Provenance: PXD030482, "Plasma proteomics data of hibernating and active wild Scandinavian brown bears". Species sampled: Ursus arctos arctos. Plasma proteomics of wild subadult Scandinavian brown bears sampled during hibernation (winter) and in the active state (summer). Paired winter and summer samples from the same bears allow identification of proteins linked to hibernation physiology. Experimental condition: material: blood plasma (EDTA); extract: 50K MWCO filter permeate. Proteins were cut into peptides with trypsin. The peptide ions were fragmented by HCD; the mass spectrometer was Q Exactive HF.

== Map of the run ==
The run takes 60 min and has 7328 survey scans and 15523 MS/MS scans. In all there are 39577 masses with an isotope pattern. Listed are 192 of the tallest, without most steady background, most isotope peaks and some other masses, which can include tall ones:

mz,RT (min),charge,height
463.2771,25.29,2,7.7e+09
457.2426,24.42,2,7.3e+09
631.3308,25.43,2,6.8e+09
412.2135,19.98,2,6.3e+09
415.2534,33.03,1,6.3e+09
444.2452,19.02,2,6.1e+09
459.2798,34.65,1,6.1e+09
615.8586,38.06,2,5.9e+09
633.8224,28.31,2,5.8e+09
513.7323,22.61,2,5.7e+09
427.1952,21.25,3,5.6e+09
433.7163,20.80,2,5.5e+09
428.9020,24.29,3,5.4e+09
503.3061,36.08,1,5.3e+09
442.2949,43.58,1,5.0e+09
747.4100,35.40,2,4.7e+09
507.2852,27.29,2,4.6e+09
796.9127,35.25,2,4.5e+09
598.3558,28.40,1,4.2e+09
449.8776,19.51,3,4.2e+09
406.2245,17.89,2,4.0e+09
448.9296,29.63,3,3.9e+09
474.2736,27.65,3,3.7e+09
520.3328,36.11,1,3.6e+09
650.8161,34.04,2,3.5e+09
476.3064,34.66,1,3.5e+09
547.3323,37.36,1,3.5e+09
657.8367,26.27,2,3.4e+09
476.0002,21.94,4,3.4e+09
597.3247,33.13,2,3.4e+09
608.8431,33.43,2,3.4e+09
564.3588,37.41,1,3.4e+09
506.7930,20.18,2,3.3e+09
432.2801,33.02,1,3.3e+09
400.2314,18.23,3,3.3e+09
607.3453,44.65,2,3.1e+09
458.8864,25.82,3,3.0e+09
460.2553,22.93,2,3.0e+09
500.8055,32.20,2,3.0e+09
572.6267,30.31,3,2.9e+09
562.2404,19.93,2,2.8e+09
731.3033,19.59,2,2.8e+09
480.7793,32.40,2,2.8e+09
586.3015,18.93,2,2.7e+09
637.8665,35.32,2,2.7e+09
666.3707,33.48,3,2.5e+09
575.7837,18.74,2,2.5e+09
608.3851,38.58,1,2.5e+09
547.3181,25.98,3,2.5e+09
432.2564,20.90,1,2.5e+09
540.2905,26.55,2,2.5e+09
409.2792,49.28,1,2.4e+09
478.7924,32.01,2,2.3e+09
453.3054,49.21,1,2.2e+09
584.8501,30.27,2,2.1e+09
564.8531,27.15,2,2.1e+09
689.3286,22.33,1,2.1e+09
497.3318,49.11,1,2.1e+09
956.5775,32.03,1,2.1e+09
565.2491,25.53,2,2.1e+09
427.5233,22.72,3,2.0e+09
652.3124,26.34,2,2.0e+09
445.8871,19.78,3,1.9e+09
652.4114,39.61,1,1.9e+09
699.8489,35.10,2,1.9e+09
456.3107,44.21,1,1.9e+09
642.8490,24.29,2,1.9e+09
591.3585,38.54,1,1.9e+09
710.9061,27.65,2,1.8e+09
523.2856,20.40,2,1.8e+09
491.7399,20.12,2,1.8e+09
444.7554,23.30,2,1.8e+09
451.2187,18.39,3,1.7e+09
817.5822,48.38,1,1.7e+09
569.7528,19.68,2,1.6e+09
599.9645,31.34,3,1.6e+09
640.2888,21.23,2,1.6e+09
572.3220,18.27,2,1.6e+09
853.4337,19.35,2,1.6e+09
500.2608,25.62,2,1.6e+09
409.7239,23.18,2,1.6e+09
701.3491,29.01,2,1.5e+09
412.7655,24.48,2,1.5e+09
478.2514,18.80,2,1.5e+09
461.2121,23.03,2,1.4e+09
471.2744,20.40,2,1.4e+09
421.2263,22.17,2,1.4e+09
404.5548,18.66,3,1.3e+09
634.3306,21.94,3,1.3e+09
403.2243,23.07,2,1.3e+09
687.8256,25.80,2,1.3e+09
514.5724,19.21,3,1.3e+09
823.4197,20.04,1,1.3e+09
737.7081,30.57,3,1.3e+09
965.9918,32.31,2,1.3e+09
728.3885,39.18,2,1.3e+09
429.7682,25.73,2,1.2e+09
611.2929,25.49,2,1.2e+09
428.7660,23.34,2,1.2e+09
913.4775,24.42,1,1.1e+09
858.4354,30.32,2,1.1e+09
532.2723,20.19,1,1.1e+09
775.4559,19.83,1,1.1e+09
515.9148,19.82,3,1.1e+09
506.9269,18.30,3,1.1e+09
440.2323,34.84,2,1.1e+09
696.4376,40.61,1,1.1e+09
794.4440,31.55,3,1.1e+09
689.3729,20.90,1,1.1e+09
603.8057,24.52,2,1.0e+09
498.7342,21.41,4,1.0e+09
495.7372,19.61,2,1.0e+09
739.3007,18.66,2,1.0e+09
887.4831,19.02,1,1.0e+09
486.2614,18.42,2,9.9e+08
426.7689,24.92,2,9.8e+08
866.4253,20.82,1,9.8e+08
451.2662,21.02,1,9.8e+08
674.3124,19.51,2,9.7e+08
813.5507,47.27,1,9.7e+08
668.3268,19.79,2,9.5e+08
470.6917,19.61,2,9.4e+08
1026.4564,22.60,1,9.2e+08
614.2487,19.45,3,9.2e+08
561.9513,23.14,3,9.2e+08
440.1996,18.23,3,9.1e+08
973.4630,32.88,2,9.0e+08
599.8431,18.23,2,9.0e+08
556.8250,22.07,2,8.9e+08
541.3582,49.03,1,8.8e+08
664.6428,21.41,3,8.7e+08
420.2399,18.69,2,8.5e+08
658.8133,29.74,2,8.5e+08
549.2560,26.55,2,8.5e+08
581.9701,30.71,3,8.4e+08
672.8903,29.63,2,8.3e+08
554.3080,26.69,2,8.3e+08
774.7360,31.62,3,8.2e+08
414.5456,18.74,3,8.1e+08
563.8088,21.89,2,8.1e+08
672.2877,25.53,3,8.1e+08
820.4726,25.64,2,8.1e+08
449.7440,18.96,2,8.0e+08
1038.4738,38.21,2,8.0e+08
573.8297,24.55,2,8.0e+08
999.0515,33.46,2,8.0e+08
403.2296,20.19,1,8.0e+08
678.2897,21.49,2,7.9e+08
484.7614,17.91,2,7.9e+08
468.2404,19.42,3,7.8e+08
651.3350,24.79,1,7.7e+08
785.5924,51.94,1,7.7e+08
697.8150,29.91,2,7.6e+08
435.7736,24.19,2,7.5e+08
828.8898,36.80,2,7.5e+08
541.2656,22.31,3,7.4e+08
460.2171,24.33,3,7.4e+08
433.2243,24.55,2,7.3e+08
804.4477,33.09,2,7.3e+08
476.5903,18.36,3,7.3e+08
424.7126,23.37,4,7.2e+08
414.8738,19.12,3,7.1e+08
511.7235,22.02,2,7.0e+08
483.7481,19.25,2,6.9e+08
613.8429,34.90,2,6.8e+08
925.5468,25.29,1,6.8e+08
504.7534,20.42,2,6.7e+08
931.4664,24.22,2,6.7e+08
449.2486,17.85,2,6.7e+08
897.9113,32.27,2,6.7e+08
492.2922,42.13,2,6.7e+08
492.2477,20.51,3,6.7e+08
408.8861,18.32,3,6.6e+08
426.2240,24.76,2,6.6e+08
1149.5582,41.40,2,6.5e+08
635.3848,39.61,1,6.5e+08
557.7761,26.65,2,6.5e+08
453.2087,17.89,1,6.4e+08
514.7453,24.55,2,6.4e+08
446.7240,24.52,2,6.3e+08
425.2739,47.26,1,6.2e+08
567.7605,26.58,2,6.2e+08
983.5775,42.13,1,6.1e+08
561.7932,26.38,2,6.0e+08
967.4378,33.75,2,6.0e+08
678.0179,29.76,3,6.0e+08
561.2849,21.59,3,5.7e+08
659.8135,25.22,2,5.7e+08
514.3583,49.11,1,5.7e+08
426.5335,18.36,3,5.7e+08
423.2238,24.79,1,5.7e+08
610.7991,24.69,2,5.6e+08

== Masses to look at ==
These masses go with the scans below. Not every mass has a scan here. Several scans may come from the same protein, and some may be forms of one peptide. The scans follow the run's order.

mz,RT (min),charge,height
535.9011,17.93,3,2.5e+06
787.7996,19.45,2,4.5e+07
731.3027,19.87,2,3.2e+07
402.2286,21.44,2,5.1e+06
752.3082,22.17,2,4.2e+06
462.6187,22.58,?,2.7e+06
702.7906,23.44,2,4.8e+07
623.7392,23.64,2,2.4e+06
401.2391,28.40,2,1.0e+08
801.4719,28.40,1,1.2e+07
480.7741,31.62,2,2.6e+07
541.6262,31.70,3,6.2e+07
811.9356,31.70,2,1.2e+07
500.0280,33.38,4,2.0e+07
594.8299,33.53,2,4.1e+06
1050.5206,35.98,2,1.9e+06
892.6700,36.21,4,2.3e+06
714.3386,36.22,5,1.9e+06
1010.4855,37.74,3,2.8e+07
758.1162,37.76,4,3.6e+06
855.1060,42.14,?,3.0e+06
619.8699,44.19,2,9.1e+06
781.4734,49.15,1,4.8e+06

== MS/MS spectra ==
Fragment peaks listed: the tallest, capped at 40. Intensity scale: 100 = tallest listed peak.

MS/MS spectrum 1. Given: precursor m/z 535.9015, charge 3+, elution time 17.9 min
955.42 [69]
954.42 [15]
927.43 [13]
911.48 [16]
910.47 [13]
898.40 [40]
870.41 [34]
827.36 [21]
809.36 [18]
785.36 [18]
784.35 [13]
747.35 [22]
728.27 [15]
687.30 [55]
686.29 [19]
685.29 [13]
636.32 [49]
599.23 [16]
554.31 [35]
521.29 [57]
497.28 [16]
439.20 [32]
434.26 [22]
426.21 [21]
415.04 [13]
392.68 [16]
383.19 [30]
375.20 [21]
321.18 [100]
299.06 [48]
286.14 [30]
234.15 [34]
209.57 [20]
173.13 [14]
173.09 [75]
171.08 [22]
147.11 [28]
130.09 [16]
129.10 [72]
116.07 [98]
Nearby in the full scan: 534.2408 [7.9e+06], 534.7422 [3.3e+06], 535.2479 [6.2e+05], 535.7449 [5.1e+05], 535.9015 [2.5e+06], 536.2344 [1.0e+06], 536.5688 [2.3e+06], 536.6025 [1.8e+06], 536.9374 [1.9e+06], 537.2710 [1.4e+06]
Peak identities: 321.18 -> y3, 129.10 -> y1-H2O, 521.29 -> y5, 636.32 -> y6, 234.15 -> y2, 439.20 -> b3, 147.11 -> y1, 747.35 -> y7-NH3, 434.26 -> y4, 375.20 -> b3-CH4SO, 130.09 -> y1-NH3, 599.23 -> b4
Best hit: KYM(+15.99)C(+57.02)ENQDSISSK
Estimated confidence: 99%
From: Albumin (ALB, A0A384C9B0, Ursus maritimus)

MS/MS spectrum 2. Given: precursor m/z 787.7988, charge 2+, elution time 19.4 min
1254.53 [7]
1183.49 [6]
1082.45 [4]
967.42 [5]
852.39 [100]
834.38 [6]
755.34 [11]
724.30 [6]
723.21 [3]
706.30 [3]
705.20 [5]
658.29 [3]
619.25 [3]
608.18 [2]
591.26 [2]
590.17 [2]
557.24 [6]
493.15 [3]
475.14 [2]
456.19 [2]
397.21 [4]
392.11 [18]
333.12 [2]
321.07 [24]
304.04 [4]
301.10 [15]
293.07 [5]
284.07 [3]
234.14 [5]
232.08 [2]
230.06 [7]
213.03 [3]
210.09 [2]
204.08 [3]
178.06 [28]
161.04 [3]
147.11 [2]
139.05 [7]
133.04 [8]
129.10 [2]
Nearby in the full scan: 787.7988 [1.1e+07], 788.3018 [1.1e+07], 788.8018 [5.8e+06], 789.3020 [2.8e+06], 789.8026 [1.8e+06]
Peak identities: 852.39 -> y7, 321.07 -> b2, 392.11 -> b3, 755.34 -> y6, 133.04 -> a1, 1254.53 -> y11, 1183.49 -> y10, 557.24 -> y4, 834.38 -> y7-H2O, 234.14 -> y2, 967.42 -> y8, 293.07 -> a2, 705.20 -> b6-H2O, 397.21 -> y3, 1082.45 -> y9, 723.21 -> b6, 204.08 -> internal C(+57.02)A-CO, 619.25 -> y11-NH3²⁺, 658.29 -> y5, 493.15 -> b4, 475.14 -> b4-H2O, 456.19 -> internal PPTC(+57.02), 608.18 -> b5, 232.08 -> internal C(+57.02)A, 590.17 -> b5-H2O, 129.10 -> y1-H2O, 147.11 -> y1, 333.12 -> internal C(+57.02)AT
Best hit: C(+57.02)C(+57.02)ATDDPPTC(+57.02)YSK
Estimated confidence: 99%
From: Albumin (ALB, A0A384C9B0, Ursus maritimus)

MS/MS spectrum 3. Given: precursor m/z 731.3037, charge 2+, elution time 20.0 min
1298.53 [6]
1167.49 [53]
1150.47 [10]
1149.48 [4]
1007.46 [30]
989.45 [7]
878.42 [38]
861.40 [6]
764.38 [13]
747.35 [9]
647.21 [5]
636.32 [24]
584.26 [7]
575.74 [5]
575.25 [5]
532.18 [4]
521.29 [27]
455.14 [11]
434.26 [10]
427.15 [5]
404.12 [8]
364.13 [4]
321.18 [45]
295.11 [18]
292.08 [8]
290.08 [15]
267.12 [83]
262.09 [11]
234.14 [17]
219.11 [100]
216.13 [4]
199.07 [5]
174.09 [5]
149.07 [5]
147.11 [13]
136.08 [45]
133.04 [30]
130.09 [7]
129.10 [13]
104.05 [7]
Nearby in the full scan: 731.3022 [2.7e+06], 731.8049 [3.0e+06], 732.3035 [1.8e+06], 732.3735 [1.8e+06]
Against scan 1, the neutral mass is about 144.09 Da lighter. Recurring here: scan 1's y1, y2, y3, y4, y5 and y6. Shifted by that mass: that scan's b3 to 295.11 (b2 here), b4 to 455.14 (b3 here).
Peak identities: 267.12 -> a2, 1167.49 -> y10, 321.18 -> y3, 136.08 -> immonium Y, 878.42 -> y8, 133.04 -> immonium C(cam), 1007.46 -> y9, 521.29 -> y5, 636.32 -> y6, 295.11 -> b2, 234.14 -> y2, 290.08 -> internal C(+57.02)E, 129.10 -> y1-H2O, 147.11 -> y1, 764.38 -> y7, 455.14 -> b3, 262.09 -> internal C(+57.02)E-CO, 1150.47 -> y10-NH3, 434.26 -> y4, 747.35 -> y7-NH3, 292.08 -> internal MC(+57.02), 404.12 -> internal C(+57.02)EN, 989.45 -> y9-H2O, 104.05 -> immonium M, 130.09 -> y1-NH3, 861.40 -> y8-NH3, 1298.53 -> y11, 575.74 -> y10-NH3²⁺, 575.25 -> y10-H2O²⁺, 1149.48 -> y10-H2O, 532.18 -> internal C(+57.02)ENQ, 216.13 -> y2-H2O
Best hit: YMC(+57.02)ENQDSISSK
Estimated confidence: 99%
From: Albumin (ALB, A0A384C9B0, Ursus maritimus)

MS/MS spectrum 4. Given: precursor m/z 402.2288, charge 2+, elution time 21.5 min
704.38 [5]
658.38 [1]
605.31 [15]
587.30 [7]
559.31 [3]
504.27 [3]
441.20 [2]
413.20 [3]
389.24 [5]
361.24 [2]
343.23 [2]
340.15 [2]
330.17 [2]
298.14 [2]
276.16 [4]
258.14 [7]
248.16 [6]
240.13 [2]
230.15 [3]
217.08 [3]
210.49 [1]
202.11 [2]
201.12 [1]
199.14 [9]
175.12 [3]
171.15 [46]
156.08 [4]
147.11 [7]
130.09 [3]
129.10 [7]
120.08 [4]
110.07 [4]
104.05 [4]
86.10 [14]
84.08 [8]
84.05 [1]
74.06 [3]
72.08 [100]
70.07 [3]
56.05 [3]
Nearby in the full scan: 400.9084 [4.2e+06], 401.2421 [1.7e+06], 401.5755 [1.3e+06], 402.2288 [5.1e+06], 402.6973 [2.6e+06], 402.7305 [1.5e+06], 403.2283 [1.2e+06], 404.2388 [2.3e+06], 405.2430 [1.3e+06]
Peak identities: 72.08 -> immonium V, 171.15 -> a2, 605.31 -> y5, 86.10 -> immonium L/I, 199.14 -> b2, 84.08 -> immonium K-NH3, 129.10 -> y1-H2O, 587.30 -> y5-H2O, 147.11 -> y1, 258.14 -> y2-H2O, 389.24 -> y3, 704.38 -> y6, 276.16 -> y2, 130.09 -> y1-NH3, 217.08 -> internal TD, 504.27 -> y4, 74.06 -> immonium T, 330.17 -> internal TDL, 201.12 -> internal VT
Best hit: VVTDLT(+27.99)K
Estimated confidence: 80%
Runners-up: VVT(+27.99)DLTK (prob. 5%)
From: Albumin (ALB, A0A384C9B0, Ursus maritimus)

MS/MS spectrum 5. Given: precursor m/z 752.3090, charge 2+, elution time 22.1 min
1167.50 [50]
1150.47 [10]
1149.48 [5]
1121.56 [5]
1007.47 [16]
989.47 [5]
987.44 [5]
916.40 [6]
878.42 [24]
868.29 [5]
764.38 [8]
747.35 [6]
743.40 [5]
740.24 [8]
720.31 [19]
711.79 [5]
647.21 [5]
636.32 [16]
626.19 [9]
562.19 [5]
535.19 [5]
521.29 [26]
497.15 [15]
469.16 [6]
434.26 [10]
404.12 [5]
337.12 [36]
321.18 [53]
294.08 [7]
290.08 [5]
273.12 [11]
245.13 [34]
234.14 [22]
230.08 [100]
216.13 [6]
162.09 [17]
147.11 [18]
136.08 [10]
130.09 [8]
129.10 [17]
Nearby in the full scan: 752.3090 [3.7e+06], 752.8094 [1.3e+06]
Compared with scan 3, this peptide measures about 42.01 Da heavier. The peaks in common include scan 3's y3, y4, y5, y6, y7, y8, y9 and y10. Moved by the same mass: scan 3's b2 to 337.12, b3 to 497.15.
Peak identities: 321.18 -> y3, 1167.50 -> y10, 337.12 -> b2, 521.29 -> y5, 878.42 -> y8, 234.14 -> y2, 720.31 -> p-CH4SO²⁺, 147.11 -> y1, 129.10 -> y1-H2O, 162.09 -> a1, 636.32 -> y6, 1007.47 -> y9, 497.15 -> b3, 273.12 -> b2-CH4SO, 1150.47 -> y10-NH3, 434.26 -> y4, 136.08 -> immonium Y, 626.19 -> b4, 130.09 -> y1-NH3, 764.38 -> y7, 740.24 -> b5, 469.16 -> a3, 216.13 -> y2-H2O, 747.35 -> y7-NH3, 404.12 -> internal C(+57.02)EN, 868.29 -> b6, 562.19 -> b4-CH4SO, 1149.48 -> y10-H2O, 290.08 -> internal C(+57.02)E
Best hit: (+26.02)-YM(+15.99)C(+57.02)ENQDSISSK
Estimated confidence: 85%
From: Albumin (ALB, A0A384C9B0, Ursus maritimus)

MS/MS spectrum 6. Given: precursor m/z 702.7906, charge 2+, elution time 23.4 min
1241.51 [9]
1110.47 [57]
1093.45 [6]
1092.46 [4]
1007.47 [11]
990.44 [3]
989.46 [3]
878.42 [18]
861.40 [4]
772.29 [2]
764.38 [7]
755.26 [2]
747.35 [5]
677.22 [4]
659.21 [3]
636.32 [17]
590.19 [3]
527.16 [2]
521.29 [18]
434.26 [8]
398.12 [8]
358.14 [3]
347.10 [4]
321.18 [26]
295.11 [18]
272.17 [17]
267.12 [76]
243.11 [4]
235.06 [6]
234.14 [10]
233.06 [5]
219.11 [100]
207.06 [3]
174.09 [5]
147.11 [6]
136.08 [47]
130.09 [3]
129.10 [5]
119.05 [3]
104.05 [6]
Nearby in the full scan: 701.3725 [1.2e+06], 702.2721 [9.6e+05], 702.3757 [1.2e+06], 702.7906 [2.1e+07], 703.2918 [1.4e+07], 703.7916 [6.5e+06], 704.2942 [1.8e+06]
Compared with scan 3, the neutral mass is about 57.03 Da lighter. The peaks in common include scan 3's y2, y3, y4, y5, y6, y7, y8 and y9. Shifted by that mass: scan 3's b3 to 398.12, y10 to 1110.47, y11 to 1241.51.
Peak identities: 267.12 -> a2, 1110.47 -> y10, 136.08 -> immonium Y, 321.18 -> y3, 295.11 -> b2, 878.42 -> y8, 521.29 -> y5, 636.32 -> y6, 1007.47 -> y9, 234.14 -> y2, 1241.51 -> y11, 434.26 -> y4, 398.12 -> b3, 764.38 -> y7, 1093.45 -> y10-NH3, 235.06 -> internal MC, 104.05 -> immonium M, 147.11 -> y1, 747.35 -> y7-NH3, 129.10 -> y1-H2O, 233.06 -> internal CE, 1092.46 -> y10-H2O, 861.40 -> y8-NH3, 243.11 -> internal NQ, 347.10 -> internal CEN, 989.46 -> y9-H2O, 130.09 -> y1-NH3, 207.06 -> internal MC-CO, 358.14 -> internal NQD, 990.44 -> y9-NH3, 527.16 -> b4
Best hit: YMCENQDSISSK
Estimated confidence: 99%
From: Albumin (ALB, A0A384C9B0, Ursus maritimus)

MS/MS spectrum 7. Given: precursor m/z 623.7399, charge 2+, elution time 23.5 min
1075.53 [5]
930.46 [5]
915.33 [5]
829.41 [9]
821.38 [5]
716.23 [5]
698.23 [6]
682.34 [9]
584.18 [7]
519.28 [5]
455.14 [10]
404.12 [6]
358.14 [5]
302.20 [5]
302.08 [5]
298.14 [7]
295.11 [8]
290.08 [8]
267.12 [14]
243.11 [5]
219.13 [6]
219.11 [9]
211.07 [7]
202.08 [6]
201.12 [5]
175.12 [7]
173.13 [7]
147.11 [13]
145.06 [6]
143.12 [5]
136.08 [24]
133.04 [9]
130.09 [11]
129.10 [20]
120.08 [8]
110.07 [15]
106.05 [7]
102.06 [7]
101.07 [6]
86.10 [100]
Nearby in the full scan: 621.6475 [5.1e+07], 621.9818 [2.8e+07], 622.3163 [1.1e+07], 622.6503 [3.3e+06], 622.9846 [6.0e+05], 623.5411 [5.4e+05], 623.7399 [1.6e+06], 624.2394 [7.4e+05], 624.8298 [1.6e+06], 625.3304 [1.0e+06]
Against scan 3, the neutral mass is about 215.13 Da lighter. The peaks in common include scan 3's b2 and b3. Shifted by that mass: that scan's y3 to 106.05 (y1 here), y4 to 219.13 (y2 here).
Peak identities: 86.10 -> immonium L/I, 136.08 -> immonium Y, 267.12 -> a2, 455.14 -> b3, 133.04 -> immonium C(cam), 295.11 -> b2, 290.08 -> internal C(+57.02)E, 106.05 -> y1, 102.06 -> immonium E, 584.18 -> b4, 219.13 -> y2, 698.23 -> b5, 101.07 -> immonium Q, 404.12 -> internal C(+57.02)EN, 201.12 -> y2-H2O, 358.14 -> internal NQD, 243.11 -> internal NQ
Best hit: YMC(+57.02)ENQDSIS
Estimated confidence: 99%
From: Albumin (ALB, A0A384C9B0, Ursus maritimus)

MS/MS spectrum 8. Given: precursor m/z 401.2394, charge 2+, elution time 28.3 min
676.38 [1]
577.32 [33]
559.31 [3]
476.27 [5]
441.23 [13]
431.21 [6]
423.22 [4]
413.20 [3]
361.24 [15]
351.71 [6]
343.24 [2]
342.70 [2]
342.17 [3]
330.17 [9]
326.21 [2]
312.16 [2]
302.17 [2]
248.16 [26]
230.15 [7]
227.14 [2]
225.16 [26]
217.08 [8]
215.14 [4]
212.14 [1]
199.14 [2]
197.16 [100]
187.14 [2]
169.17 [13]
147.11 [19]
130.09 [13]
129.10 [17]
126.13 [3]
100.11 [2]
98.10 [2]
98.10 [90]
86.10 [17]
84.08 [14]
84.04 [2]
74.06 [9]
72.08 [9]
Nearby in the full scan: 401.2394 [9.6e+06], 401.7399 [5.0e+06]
Peak identities: 197.16 -> a2, 98.10 -> a1, 577.32 -> y5, 248.16 -> y2, 225.16 -> b2, 147.11 -> y1, 129.10 -> y1-H2O, 86.10 -> immonium L/I, 361.24 -> y3, 84.08 -> immonium K-NH3, 130.09 -> y1-NH3, 441.23 -> b4, 74.06 -> immonium T, 72.08 -> immonium V, 330.17 -> internal TDL, 217.08 -> internal TD, 230.15 -> y2-H2O, 431.21 -> internal TDLT, 476.27 -> y4, 215.14 -> internal LT, 423.22 -> b4-H2O, 559.31 -> y5-H2O, 326.21 -> b3, 343.24 -> y3-H2O, 312.16 -> internal TDL-H2O, 187.14 -> internal LT-CO, 676.38 -> y6
Best hit: (+26.02)-VVTDLTK
Estimated confidence: 85%
From: Albumin (ALB, A0A384C9B0, Ursus maritimus)

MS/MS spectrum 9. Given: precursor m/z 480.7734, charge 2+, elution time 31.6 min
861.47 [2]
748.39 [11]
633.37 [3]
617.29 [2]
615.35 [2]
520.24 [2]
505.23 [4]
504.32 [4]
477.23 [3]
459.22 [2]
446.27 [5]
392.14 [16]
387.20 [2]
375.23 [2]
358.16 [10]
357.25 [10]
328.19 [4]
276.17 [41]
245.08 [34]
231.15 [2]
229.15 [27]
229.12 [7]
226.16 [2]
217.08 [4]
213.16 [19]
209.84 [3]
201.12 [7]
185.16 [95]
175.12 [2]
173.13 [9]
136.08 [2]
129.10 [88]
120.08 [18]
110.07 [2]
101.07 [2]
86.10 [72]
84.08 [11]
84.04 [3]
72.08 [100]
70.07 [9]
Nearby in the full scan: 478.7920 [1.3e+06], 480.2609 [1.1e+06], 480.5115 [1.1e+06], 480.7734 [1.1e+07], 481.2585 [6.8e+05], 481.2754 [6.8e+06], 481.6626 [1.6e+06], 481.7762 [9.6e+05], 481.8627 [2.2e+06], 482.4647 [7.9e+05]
Peak identities: 72.08 -> immonium V, 185.16 -> a2, 86.10 -> immonium L/I, 276.17 -> internal FK, 245.08 -> internal DE, 229.15 -> y2, 213.16 -> b2, 120.08 -> immonium F, 392.14 -> internal DEF, 84.08 -> immonium K-NH3, 748.39 -> y6, 358.16 -> internal LDE, 357.25 -> y3, 70.07 -> immonium P, 201.12 -> internal LD-CO, 229.12 -> internal LD, 505.23 -> internal LDEF, 504.32 -> y4, 328.19 -> b3, 217.08 -> internal DE-CO, 633.37 -> y5, 84.04 -> immonium E-H2O, 861.47 -> y7, 520.24 -> internal DEFK, 615.35 -> y5-H2O, 226.16 -> internal KP
Best hit: VLDEFKPL
Estimated confidence: 99%
From: Albumin (ALB, A0A384C9B0, Ursus maritimus)

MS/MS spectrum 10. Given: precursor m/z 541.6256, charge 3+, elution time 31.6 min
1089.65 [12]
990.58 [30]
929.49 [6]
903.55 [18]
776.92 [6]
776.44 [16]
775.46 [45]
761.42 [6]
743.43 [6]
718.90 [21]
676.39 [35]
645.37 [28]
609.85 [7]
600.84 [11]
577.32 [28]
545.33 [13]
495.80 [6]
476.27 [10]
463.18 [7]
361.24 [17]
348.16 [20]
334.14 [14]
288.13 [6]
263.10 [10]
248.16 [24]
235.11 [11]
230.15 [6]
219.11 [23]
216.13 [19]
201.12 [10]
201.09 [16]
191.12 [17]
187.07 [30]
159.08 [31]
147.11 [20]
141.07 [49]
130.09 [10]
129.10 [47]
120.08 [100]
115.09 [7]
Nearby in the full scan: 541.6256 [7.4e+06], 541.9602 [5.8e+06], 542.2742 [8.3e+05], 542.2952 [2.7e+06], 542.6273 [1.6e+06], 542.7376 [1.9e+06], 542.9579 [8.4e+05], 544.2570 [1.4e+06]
Against scan 8, this peptide measures about 821.39 Da heavier. The peaks in common include that scan's y1, y2, y3, y4, y5 and y6.
Peak identities: 120.08 -> immonium F, 129.10 -> y1-H2O, 775.46 -> y7, 676.39 -> y6, 159.08 -> a2, 990.58 -> y9, 187.07 -> b2, 645.37 -> y12²⁺, 577.32 -> y5, 248.16 -> y2, 219.11 -> internal FA, 718.90 -> y13²⁺, 147.11 -> y1, 348.16 -> internal FAE, 216.13 -> internal SK, 903.55 -> y8, 361.24 -> y3, 191.12 -> internal FA-CO, 201.09 -> internal AE, 334.14 -> b3, 545.33 -> y10²⁺, 1089.65 -> y10, 235.11 -> internal DF-CO, 600.84 -> y11-H2O²⁺, 263.10 -> internal DF, 476.27 -> y4, 201.12 -> internal VT, 130.09 -> y1-NH3, 609.85 -> y11²⁺, 463.18 -> internal DFAE, 495.80 -> y9²⁺, 230.15 -> y2-H2O
Best hit: ADFAEVSKVVTDLTK
Estimated confidence: 99%
From: Albumin (ALB, A0A384C9B0, Ursus maritimus)

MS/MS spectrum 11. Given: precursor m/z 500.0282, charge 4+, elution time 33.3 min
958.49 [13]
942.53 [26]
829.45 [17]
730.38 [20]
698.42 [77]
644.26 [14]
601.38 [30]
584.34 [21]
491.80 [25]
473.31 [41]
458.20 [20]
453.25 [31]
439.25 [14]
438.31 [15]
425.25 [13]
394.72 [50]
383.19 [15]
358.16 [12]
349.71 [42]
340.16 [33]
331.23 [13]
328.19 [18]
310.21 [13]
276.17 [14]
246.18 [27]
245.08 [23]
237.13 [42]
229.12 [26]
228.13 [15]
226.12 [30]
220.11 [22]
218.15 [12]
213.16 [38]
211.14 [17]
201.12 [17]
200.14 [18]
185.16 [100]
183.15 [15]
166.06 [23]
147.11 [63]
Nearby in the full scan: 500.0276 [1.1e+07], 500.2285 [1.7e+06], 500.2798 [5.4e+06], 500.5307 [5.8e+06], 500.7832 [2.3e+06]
Peak identities: 185.16 -> a2, 698.42 -> y6, 147.11 -> y1, 349.71 -> y6²⁺, 473.31 -> y4, 213.16 -> b2, 340.16 -> internal PQN, 453.25 -> internal PQNL, 226.12 -> internal PQ, 246.18 -> y2, 942.53 -> b8, 229.12 -> internal LD, 245.08 -> internal DE, 584.34 -> y5-NH3, 200.14 -> internal NL-CO, 328.19 -> b3, 829.45 -> b7, 201.12 -> internal LD-CO, 211.14 -> internal PL, 183.15 -> internal PL-CO, 228.13 -> internal NL, 438.31 -> internal KPLV, 276.17 -> internal FK, 439.25 -> internal PLVE, 310.21 -> internal PLV, 358.16 -> internal LDE
Best hit: VLDEFKPLVEEPQNLVK
Estimated confidence: 99%
From: Albumin (ALB, A0A384C9B0, Ursus maritimus)

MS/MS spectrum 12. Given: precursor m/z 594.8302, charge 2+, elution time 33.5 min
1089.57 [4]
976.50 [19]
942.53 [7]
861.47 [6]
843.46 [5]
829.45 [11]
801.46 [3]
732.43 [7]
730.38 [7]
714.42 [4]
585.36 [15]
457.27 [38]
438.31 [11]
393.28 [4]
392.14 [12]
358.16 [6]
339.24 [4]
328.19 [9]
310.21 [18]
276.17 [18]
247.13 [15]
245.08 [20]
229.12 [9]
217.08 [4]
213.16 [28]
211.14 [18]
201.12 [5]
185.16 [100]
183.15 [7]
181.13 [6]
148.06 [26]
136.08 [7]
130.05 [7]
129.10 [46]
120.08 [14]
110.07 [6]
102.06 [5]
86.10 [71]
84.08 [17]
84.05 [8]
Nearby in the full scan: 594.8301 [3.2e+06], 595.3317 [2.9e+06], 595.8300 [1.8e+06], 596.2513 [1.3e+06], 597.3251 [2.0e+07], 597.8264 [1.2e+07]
Against scan 9, this peptide measures about 228.11 Da heavier. Shared peaks include scan 9's b2 and b3. Shifted by that mass: scan 9's y2 to 457.27 (y4 here), y3 to 585.36 (y5 here), y4 to 732.43 (y6 here), y5 to 861.47 (y7 here), y6 to 976.50 (y8 here).
Peak identities: 185.16 -> a2, 86.10 -> immonium L/I, 457.27 -> y4, 213.16 -> b2, 148.06 -> y1, 245.08 -> internal DE, 976.50 -> y8, 276.17 -> internal FK, 310.21 -> internal PLV, 211.14 -> internal PL, 84.08 -> immonium K-NH3, 247.13 -> y2, 585.36 -> y5, 120.08 -> immonium F, 392.14 -> internal DEF, 438.31 -> internal KPLV, 829.45 -> b7, 229.12 -> y2-H2O, 328.19 -> b3, 84.05 -> immonium E-H2O, 732.43 -> y6, 183.15 -> internal PL-CO, 130.05 -> y1-H2O, 942.53 -> b8, 358.16 -> internal LDE, 861.47 -> y7, 102.06 -> immonium E, 843.46 -> y7-H2O, 339.24 -> internal KPL, 714.42 -> y6-H2O, 217.08 -> internal DE-CO, 801.46 -> a7
Best hit: VLDEFKPLVE
Estimated confidence: 99%
From: Albumin (ALB, A0A384C9B0, Ursus maritimus)

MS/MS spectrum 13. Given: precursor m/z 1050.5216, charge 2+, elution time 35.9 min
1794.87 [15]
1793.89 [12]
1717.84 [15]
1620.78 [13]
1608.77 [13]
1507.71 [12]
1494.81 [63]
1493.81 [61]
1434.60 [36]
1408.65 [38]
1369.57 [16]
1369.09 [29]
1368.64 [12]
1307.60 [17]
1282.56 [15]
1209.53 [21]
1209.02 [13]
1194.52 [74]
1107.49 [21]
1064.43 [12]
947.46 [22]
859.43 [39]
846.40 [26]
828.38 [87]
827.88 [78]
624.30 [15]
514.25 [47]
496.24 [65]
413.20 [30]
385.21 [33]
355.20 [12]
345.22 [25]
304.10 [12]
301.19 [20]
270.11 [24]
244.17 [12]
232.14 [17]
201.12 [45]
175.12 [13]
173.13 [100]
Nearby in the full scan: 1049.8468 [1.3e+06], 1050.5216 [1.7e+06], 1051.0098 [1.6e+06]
Peak identities: 859.43 -> y15²⁺, 270.11 -> b3, 1717.84 -> y15, 1620.78 -> y14, 1793.89 -> b17
Best hit: PGDLPPLAADFVEDKEVC(+57.02)K
Estimated confidence: 60%
From: Albumin (ALB, A0A384C9B0, Ursus maritimus), if the peptide is right

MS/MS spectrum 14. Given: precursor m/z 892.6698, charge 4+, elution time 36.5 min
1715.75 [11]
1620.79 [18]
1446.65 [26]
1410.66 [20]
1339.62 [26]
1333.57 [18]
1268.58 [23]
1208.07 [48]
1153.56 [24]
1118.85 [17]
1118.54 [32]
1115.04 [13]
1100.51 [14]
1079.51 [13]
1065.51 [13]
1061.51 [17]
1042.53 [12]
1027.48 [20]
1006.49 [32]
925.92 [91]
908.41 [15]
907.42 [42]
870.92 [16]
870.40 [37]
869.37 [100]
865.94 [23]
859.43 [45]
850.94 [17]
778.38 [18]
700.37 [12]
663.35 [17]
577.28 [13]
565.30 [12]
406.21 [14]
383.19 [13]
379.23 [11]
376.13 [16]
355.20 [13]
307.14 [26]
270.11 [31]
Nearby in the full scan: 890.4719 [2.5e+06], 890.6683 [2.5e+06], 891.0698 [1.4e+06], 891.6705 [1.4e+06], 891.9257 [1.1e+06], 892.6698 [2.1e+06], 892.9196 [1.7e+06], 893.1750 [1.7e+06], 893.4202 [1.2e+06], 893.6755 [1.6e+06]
Peak identities: 869.37 -> b15²⁺, 925.92 -> b16²⁺, 1208.07 -> b22²⁺, 859.43 -> y15²⁺, 907.42 -> y7, 1006.49 -> y8, 1339.62 -> y11, 1446.65 -> b12, 307.14 -> y2, 1153.56 -> y9, 1268.58 -> y10, 1410.66 -> y12, 778.38 -> y6, 1333.57 -> b11, 1620.79 -> y14, 663.35 -> y5, 1061.51 -> y19²⁺, 376.13 -> b3, 406.21 -> y3, 1115.04 -> b20²⁺, 577.28 -> y9²⁺, 1079.51 -> b19²⁺, 565.30 -> internal PPLAAD, 379.23 -> internal PPLA
Best hit: SQC(+57.02)LSEVERDELPGDLPPLAADFVEDKEVC(+57.02)K and a sodium ion in place of a proton (+21.982 Da), position not fixed by the fragments
Estimated confidence: 90%
From: Albumin (ALB, A0A384C9B0, Ursus maritimus)

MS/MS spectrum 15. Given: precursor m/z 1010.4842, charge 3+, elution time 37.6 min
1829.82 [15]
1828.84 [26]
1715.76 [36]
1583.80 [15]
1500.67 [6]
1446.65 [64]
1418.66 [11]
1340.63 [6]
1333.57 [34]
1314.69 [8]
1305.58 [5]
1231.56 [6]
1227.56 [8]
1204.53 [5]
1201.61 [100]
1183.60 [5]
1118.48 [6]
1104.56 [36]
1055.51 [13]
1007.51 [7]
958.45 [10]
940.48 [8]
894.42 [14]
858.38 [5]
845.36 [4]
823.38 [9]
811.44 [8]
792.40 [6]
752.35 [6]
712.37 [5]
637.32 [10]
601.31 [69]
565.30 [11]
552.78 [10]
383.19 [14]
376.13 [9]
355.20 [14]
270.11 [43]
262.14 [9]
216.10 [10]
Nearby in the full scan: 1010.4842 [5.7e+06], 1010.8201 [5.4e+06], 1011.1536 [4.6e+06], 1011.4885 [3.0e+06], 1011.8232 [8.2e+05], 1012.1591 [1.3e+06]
Relative to scan 14, this peptide measures about 538.22 Da lighter. The peaks in common include that scan's b3, b11 and b12. Moved by the same mass, divided by the ion's charge: that scan's y19²⁺ to 792.40 (y15²⁺ here).
Peak identities: 1201.61 -> y11, 601.31 -> y11²⁺, 1446.65 -> b12, 270.11 -> internal PGD, 1715.76 -> b15, 1104.56 -> y10, 1333.57 -> b11, 1828.84 -> b16, 1583.80 -> y15, 383.19 -> internal LPGD, 894.42 -> y8, 1418.66 -> a12, 565.30 -> internal PPLAAD, 637.32 -> y5, 216.10 -> b2, 552.78 -> y10²⁺, 376.13 -> b3, 823.38 -> y7, 262.14 -> y2, 1314.69 -> y12, 1007.51 -> y9, 792.40 -> y15²⁺, 752.35 -> y6, 1183.60 -> y11-H2O, 1305.58 -> a11, 858.38 -> b15²⁺, 1204.53 -> b10
Best hit: SQC(+57.02)LSEVERDELPGDLPPLAADFVEDK
Estimated confidence: 99%
From: Albumin (ALB, A0A384C9B0, Ursus maritimus)

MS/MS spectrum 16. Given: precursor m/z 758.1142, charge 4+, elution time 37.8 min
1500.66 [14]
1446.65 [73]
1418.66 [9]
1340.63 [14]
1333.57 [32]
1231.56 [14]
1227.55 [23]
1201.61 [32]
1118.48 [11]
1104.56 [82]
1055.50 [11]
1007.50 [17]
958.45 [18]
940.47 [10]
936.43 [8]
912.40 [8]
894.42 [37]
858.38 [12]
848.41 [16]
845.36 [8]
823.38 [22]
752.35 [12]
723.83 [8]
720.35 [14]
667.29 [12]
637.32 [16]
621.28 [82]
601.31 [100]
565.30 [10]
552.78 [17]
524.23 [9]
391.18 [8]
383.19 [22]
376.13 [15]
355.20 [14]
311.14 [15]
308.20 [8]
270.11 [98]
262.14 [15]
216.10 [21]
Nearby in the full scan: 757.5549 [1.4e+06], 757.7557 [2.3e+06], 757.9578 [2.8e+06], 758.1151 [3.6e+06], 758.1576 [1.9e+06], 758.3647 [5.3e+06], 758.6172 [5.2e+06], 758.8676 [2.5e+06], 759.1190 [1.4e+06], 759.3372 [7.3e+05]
The same neutral mass as scan 15, at another charge and at about the same time. Recurring here: scan 15's y6, y7, y8, y9, y10, y10²⁺, y11 and y11²⁺.
Peak identities: 601.31 -> y11²⁺, 270.11 -> internal PGD, 1104.56 -> y10, 1446.65 -> b12, 894.42 -> y8, 1333.57 -> b11, 1201.61 -> y11, 383.19 -> internal LPGD, 823.38 -> y7, 216.10 -> b2, 552.78 -> y10²⁺, 1007.50 -> y9, 637.32 -> y5, 376.13 -> b3, 262.14 -> y2, 752.35 -> y6, 858.38 -> b15²⁺, 667.29 -> b11²⁺, 565.30 -> internal PPLAAD, 1418.66 -> a12, 723.83 -> b12²⁺, 308.20 -> internal LPP, 391.18 -> y3
Best hit: SQC(+57.02)LSEVERDELPGDLPPLAADFVEDK
Estimated confidence: 99%
From: Albumin (ALB, A0A384C9B0, Ursus maritimus)

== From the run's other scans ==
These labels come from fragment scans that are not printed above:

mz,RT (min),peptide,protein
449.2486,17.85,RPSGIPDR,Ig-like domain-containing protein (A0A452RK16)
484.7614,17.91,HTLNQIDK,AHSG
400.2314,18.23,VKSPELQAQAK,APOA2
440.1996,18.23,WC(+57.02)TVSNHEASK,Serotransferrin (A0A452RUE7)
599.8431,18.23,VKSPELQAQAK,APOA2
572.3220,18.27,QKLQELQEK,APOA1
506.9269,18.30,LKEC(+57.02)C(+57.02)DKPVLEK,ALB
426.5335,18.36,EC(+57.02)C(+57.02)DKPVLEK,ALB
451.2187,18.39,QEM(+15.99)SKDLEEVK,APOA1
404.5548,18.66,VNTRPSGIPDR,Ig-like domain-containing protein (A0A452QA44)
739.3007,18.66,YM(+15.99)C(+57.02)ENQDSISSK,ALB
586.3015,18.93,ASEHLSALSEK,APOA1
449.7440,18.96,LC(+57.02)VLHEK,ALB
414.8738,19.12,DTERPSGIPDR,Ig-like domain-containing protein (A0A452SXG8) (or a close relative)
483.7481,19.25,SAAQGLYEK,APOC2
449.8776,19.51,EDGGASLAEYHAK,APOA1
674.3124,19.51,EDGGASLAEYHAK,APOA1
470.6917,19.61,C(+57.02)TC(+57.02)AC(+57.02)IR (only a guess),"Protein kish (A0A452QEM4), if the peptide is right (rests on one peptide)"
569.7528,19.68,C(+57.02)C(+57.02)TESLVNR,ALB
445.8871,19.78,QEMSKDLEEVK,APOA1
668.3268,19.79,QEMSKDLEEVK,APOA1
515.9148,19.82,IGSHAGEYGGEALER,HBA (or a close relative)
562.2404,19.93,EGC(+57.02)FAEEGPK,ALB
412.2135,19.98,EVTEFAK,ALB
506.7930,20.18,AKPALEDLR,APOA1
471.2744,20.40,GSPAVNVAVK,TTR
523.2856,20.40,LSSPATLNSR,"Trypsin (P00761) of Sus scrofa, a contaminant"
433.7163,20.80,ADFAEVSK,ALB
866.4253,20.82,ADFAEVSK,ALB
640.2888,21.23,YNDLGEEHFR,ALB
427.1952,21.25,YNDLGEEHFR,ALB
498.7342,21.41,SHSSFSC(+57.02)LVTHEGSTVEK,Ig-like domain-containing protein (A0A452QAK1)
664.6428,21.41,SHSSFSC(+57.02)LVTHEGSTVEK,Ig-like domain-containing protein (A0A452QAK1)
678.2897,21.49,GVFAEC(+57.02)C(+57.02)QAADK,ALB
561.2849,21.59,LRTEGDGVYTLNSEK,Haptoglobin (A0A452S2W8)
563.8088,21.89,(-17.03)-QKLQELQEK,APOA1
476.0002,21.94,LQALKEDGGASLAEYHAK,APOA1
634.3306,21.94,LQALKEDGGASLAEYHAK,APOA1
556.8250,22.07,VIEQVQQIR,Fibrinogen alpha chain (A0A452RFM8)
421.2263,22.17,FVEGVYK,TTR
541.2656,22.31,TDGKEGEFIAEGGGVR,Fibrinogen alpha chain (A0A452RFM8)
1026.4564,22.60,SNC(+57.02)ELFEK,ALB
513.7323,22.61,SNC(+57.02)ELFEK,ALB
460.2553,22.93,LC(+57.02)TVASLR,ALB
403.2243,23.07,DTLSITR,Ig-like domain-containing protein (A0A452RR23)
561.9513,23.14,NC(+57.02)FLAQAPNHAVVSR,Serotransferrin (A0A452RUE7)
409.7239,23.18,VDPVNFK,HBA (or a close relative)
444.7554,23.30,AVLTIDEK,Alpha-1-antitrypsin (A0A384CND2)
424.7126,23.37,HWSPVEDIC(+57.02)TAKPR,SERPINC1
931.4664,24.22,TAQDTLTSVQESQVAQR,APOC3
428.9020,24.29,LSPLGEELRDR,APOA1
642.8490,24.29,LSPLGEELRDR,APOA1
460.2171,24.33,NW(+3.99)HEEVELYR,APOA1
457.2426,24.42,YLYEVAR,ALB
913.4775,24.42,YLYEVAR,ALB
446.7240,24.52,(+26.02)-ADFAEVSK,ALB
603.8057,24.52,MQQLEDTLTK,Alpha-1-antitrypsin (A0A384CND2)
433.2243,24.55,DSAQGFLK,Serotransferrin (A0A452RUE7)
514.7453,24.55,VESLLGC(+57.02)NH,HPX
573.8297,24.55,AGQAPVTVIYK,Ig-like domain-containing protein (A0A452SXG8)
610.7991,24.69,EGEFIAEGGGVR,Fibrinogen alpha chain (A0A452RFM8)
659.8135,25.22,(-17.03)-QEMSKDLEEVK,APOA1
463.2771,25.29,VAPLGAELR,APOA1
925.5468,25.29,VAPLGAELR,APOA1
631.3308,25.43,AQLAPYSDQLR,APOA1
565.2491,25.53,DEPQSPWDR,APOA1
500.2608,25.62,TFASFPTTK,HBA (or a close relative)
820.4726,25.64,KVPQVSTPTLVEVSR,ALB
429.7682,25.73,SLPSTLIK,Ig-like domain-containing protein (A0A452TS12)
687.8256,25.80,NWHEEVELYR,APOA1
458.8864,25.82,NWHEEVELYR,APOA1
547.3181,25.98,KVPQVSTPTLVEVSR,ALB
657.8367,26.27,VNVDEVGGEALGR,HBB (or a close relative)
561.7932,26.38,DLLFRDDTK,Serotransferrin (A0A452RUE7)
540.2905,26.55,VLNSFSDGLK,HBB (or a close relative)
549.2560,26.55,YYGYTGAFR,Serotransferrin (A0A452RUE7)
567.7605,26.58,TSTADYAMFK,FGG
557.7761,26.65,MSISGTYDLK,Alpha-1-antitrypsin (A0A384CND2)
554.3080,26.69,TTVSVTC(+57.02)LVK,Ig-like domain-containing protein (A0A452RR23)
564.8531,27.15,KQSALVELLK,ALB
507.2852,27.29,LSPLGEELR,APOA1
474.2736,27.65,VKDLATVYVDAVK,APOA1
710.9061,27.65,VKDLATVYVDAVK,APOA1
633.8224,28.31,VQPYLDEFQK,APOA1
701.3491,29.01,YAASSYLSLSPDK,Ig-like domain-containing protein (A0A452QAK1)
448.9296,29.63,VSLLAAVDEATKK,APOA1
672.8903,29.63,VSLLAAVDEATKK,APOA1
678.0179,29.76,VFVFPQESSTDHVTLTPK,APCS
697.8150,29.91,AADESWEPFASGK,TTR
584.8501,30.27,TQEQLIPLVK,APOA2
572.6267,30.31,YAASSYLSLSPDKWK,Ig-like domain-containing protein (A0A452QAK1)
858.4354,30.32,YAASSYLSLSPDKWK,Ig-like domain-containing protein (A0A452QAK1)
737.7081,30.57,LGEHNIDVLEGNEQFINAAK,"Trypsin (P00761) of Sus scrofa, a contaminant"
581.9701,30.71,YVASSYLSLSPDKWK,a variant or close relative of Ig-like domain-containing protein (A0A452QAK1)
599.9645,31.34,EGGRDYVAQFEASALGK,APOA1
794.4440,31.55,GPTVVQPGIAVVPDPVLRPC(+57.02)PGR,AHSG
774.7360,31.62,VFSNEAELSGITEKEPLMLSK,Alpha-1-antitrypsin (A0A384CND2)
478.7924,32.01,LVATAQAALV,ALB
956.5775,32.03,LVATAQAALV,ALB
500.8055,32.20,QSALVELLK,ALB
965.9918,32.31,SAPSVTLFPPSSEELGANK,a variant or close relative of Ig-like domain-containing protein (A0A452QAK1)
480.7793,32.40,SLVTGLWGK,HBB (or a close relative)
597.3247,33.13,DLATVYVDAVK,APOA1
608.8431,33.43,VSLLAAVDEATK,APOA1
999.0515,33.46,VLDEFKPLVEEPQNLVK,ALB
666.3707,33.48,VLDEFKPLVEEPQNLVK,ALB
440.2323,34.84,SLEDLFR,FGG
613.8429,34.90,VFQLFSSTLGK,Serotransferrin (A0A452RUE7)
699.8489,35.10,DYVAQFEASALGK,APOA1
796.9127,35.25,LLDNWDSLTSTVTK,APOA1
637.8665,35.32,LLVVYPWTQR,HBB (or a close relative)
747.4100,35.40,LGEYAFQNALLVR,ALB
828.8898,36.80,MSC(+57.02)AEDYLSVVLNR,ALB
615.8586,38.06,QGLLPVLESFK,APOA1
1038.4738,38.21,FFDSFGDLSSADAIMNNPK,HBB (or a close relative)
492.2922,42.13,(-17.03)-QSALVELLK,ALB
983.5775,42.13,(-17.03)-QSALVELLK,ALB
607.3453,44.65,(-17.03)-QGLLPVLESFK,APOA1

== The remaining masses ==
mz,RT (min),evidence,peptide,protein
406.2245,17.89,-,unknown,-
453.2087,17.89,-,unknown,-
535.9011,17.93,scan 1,KYM(+15.99)C(+57.02)ENQDSISSK,ALB
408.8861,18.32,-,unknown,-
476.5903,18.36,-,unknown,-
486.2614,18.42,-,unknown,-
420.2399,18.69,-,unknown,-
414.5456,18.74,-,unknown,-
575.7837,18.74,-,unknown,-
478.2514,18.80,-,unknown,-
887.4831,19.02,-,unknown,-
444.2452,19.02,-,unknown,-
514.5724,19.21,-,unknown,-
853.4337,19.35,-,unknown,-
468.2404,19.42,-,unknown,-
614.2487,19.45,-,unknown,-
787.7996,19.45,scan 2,C(+57.02)C(+57.02)ATDDPPTC(+57.02)YSK,ALB
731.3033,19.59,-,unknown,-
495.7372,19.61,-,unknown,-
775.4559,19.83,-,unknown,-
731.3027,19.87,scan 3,YMC(+57.02)ENQDSISSK,ALB
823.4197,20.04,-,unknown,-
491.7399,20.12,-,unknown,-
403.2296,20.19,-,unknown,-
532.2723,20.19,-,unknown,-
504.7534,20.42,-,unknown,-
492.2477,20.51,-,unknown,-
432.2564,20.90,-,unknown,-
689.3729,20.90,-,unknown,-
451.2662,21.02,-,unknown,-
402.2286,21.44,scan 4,VVTDLT(+27.99)K (site uncertain),ALB
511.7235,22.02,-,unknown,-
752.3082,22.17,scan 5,(+26.02)-YM(+15.99)C(+57.02)ENQDSISSK,ALB
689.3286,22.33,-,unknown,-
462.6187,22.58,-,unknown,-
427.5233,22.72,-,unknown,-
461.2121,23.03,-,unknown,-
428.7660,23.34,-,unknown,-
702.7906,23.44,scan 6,YMCENQDSISSK,ALB
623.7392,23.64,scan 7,YMC(+57.02)ENQDSIS,ALB
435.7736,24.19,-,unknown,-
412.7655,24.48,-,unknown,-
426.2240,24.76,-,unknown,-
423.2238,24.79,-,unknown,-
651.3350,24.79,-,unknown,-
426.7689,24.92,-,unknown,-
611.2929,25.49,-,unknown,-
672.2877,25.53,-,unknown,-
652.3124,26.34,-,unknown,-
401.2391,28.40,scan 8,(+26.02)-VVTDLTK,ALB
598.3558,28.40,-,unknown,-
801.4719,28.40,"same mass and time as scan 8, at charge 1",(+26.02)-VVTDLTK,ALB
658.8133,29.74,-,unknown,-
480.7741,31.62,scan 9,VLDEFKPL,ALB
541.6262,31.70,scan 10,ADFAEVSKVVTDLTK,ALB
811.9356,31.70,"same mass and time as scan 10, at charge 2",ADFAEVSKVVTDLTK,ALB
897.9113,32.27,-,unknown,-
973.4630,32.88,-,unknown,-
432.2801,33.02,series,"probably an ethoxylated polymer, in a series 44.026 Da apart in neutral mass",-
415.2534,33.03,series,"probably an ethoxylated polymer, in a series 44.026 Da apart in neutral mass",-
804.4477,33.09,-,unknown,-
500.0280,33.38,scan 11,VLDEFKPLVEEPQNLVK,ALB
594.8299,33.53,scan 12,VLDEFKPLVE,ALB
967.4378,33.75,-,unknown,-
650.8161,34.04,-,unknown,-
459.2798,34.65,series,"probably an ethoxylated polymer, in a series 44.026 Da apart in neutral mass",-
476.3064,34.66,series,"probably an ethoxylated polymer, in a series 44.026 Da apart in neutral mass",-
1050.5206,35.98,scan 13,PGDLPPLAADFVEDKEVC(+57.02)K (uncertain),"ALB, if the peptide is right"
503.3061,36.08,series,"probably an ethoxylated polymer, in a series 44.026 Da apart in neutral mass",-
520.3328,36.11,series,"probably an ethoxylated polymer, in a series 44.026 Da apart in neutral mass",-
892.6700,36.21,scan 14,"SQC(+57.02)LSEVERDELPGDLPPLAADFVEDKEVC(+57.02)K and a sodium ion in place of a proton (+21.982 Da), position not fixed by the fragments",ALB
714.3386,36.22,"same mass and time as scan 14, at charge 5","SQC(+57.02)LSEVERDELPGDLPPLAADFVEDKEVC(+57.02)K plus a sodium ion in place of a proton (+21.982 Da), site not determined",ALB
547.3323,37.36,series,"probably an ethoxylated polymer, in a series 44.026 Da apart in neutral mass",-
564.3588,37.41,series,"probably an ethoxylated polymer, in a series 44.026 Da apart in neutral mass",-
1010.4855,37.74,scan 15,SQC(+57.02)LSEVERDELPGDLPPLAADFVEDK,ALB
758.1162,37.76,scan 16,SQC(+57.02)LSEVERDELPGDLPPLAADFVEDK,ALB
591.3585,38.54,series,"probably an ethoxylated polymer, in a series 44.026 Da apart in neutral mass",-
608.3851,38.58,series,"probably an ethoxylated polymer, in a series 44.026 Da apart in neutral mass",-
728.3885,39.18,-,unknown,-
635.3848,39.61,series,"probably an ethoxylated polymer, in a series 44.026 Da apart in neutral mass",-
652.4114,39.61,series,"probably an ethoxylated polymer, in a series 44.026 Da apart in neutral mass",-
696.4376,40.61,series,"probably an ethoxylated polymer, in a series 44.026 Da apart in neutral mass",-
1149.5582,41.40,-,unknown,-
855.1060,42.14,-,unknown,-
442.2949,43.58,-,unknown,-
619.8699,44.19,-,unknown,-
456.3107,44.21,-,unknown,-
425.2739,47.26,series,"probably an ethoxylated polymer, in a series 44.026 Da apart in neutral mass",-
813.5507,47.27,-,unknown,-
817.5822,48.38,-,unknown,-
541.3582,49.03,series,"probably an ethoxylated polymer, in a series 44.026 Da apart in neutral mass",-
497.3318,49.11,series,"probably an ethoxylated polymer, in a series 44.026 Da apart in neutral mass",-
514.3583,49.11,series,"probably an ethoxylated polymer, in a series 44.026 Da apart in neutral mass",-
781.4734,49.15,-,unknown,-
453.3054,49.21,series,"probably an ethoxylated polymer, in a series 44.026 Da apart in neutral mass",-
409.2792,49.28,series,"probably an ethoxylated polymer, in a series 44.026 Da apart in neutral mass",-
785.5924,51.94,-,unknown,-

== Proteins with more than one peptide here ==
- Scans 1, 2, 3, 4, 5, 6, 7, 8, 9, 10, 11, 12, 14, 15 and 16: 11 peptides of Albumin (ALB, A0A384C9B0, Ursus maritimus). These scans cover residues 250-264, 286-298, 311-341 and 384-413 of its 608 residues. Scan 13 may belong here too.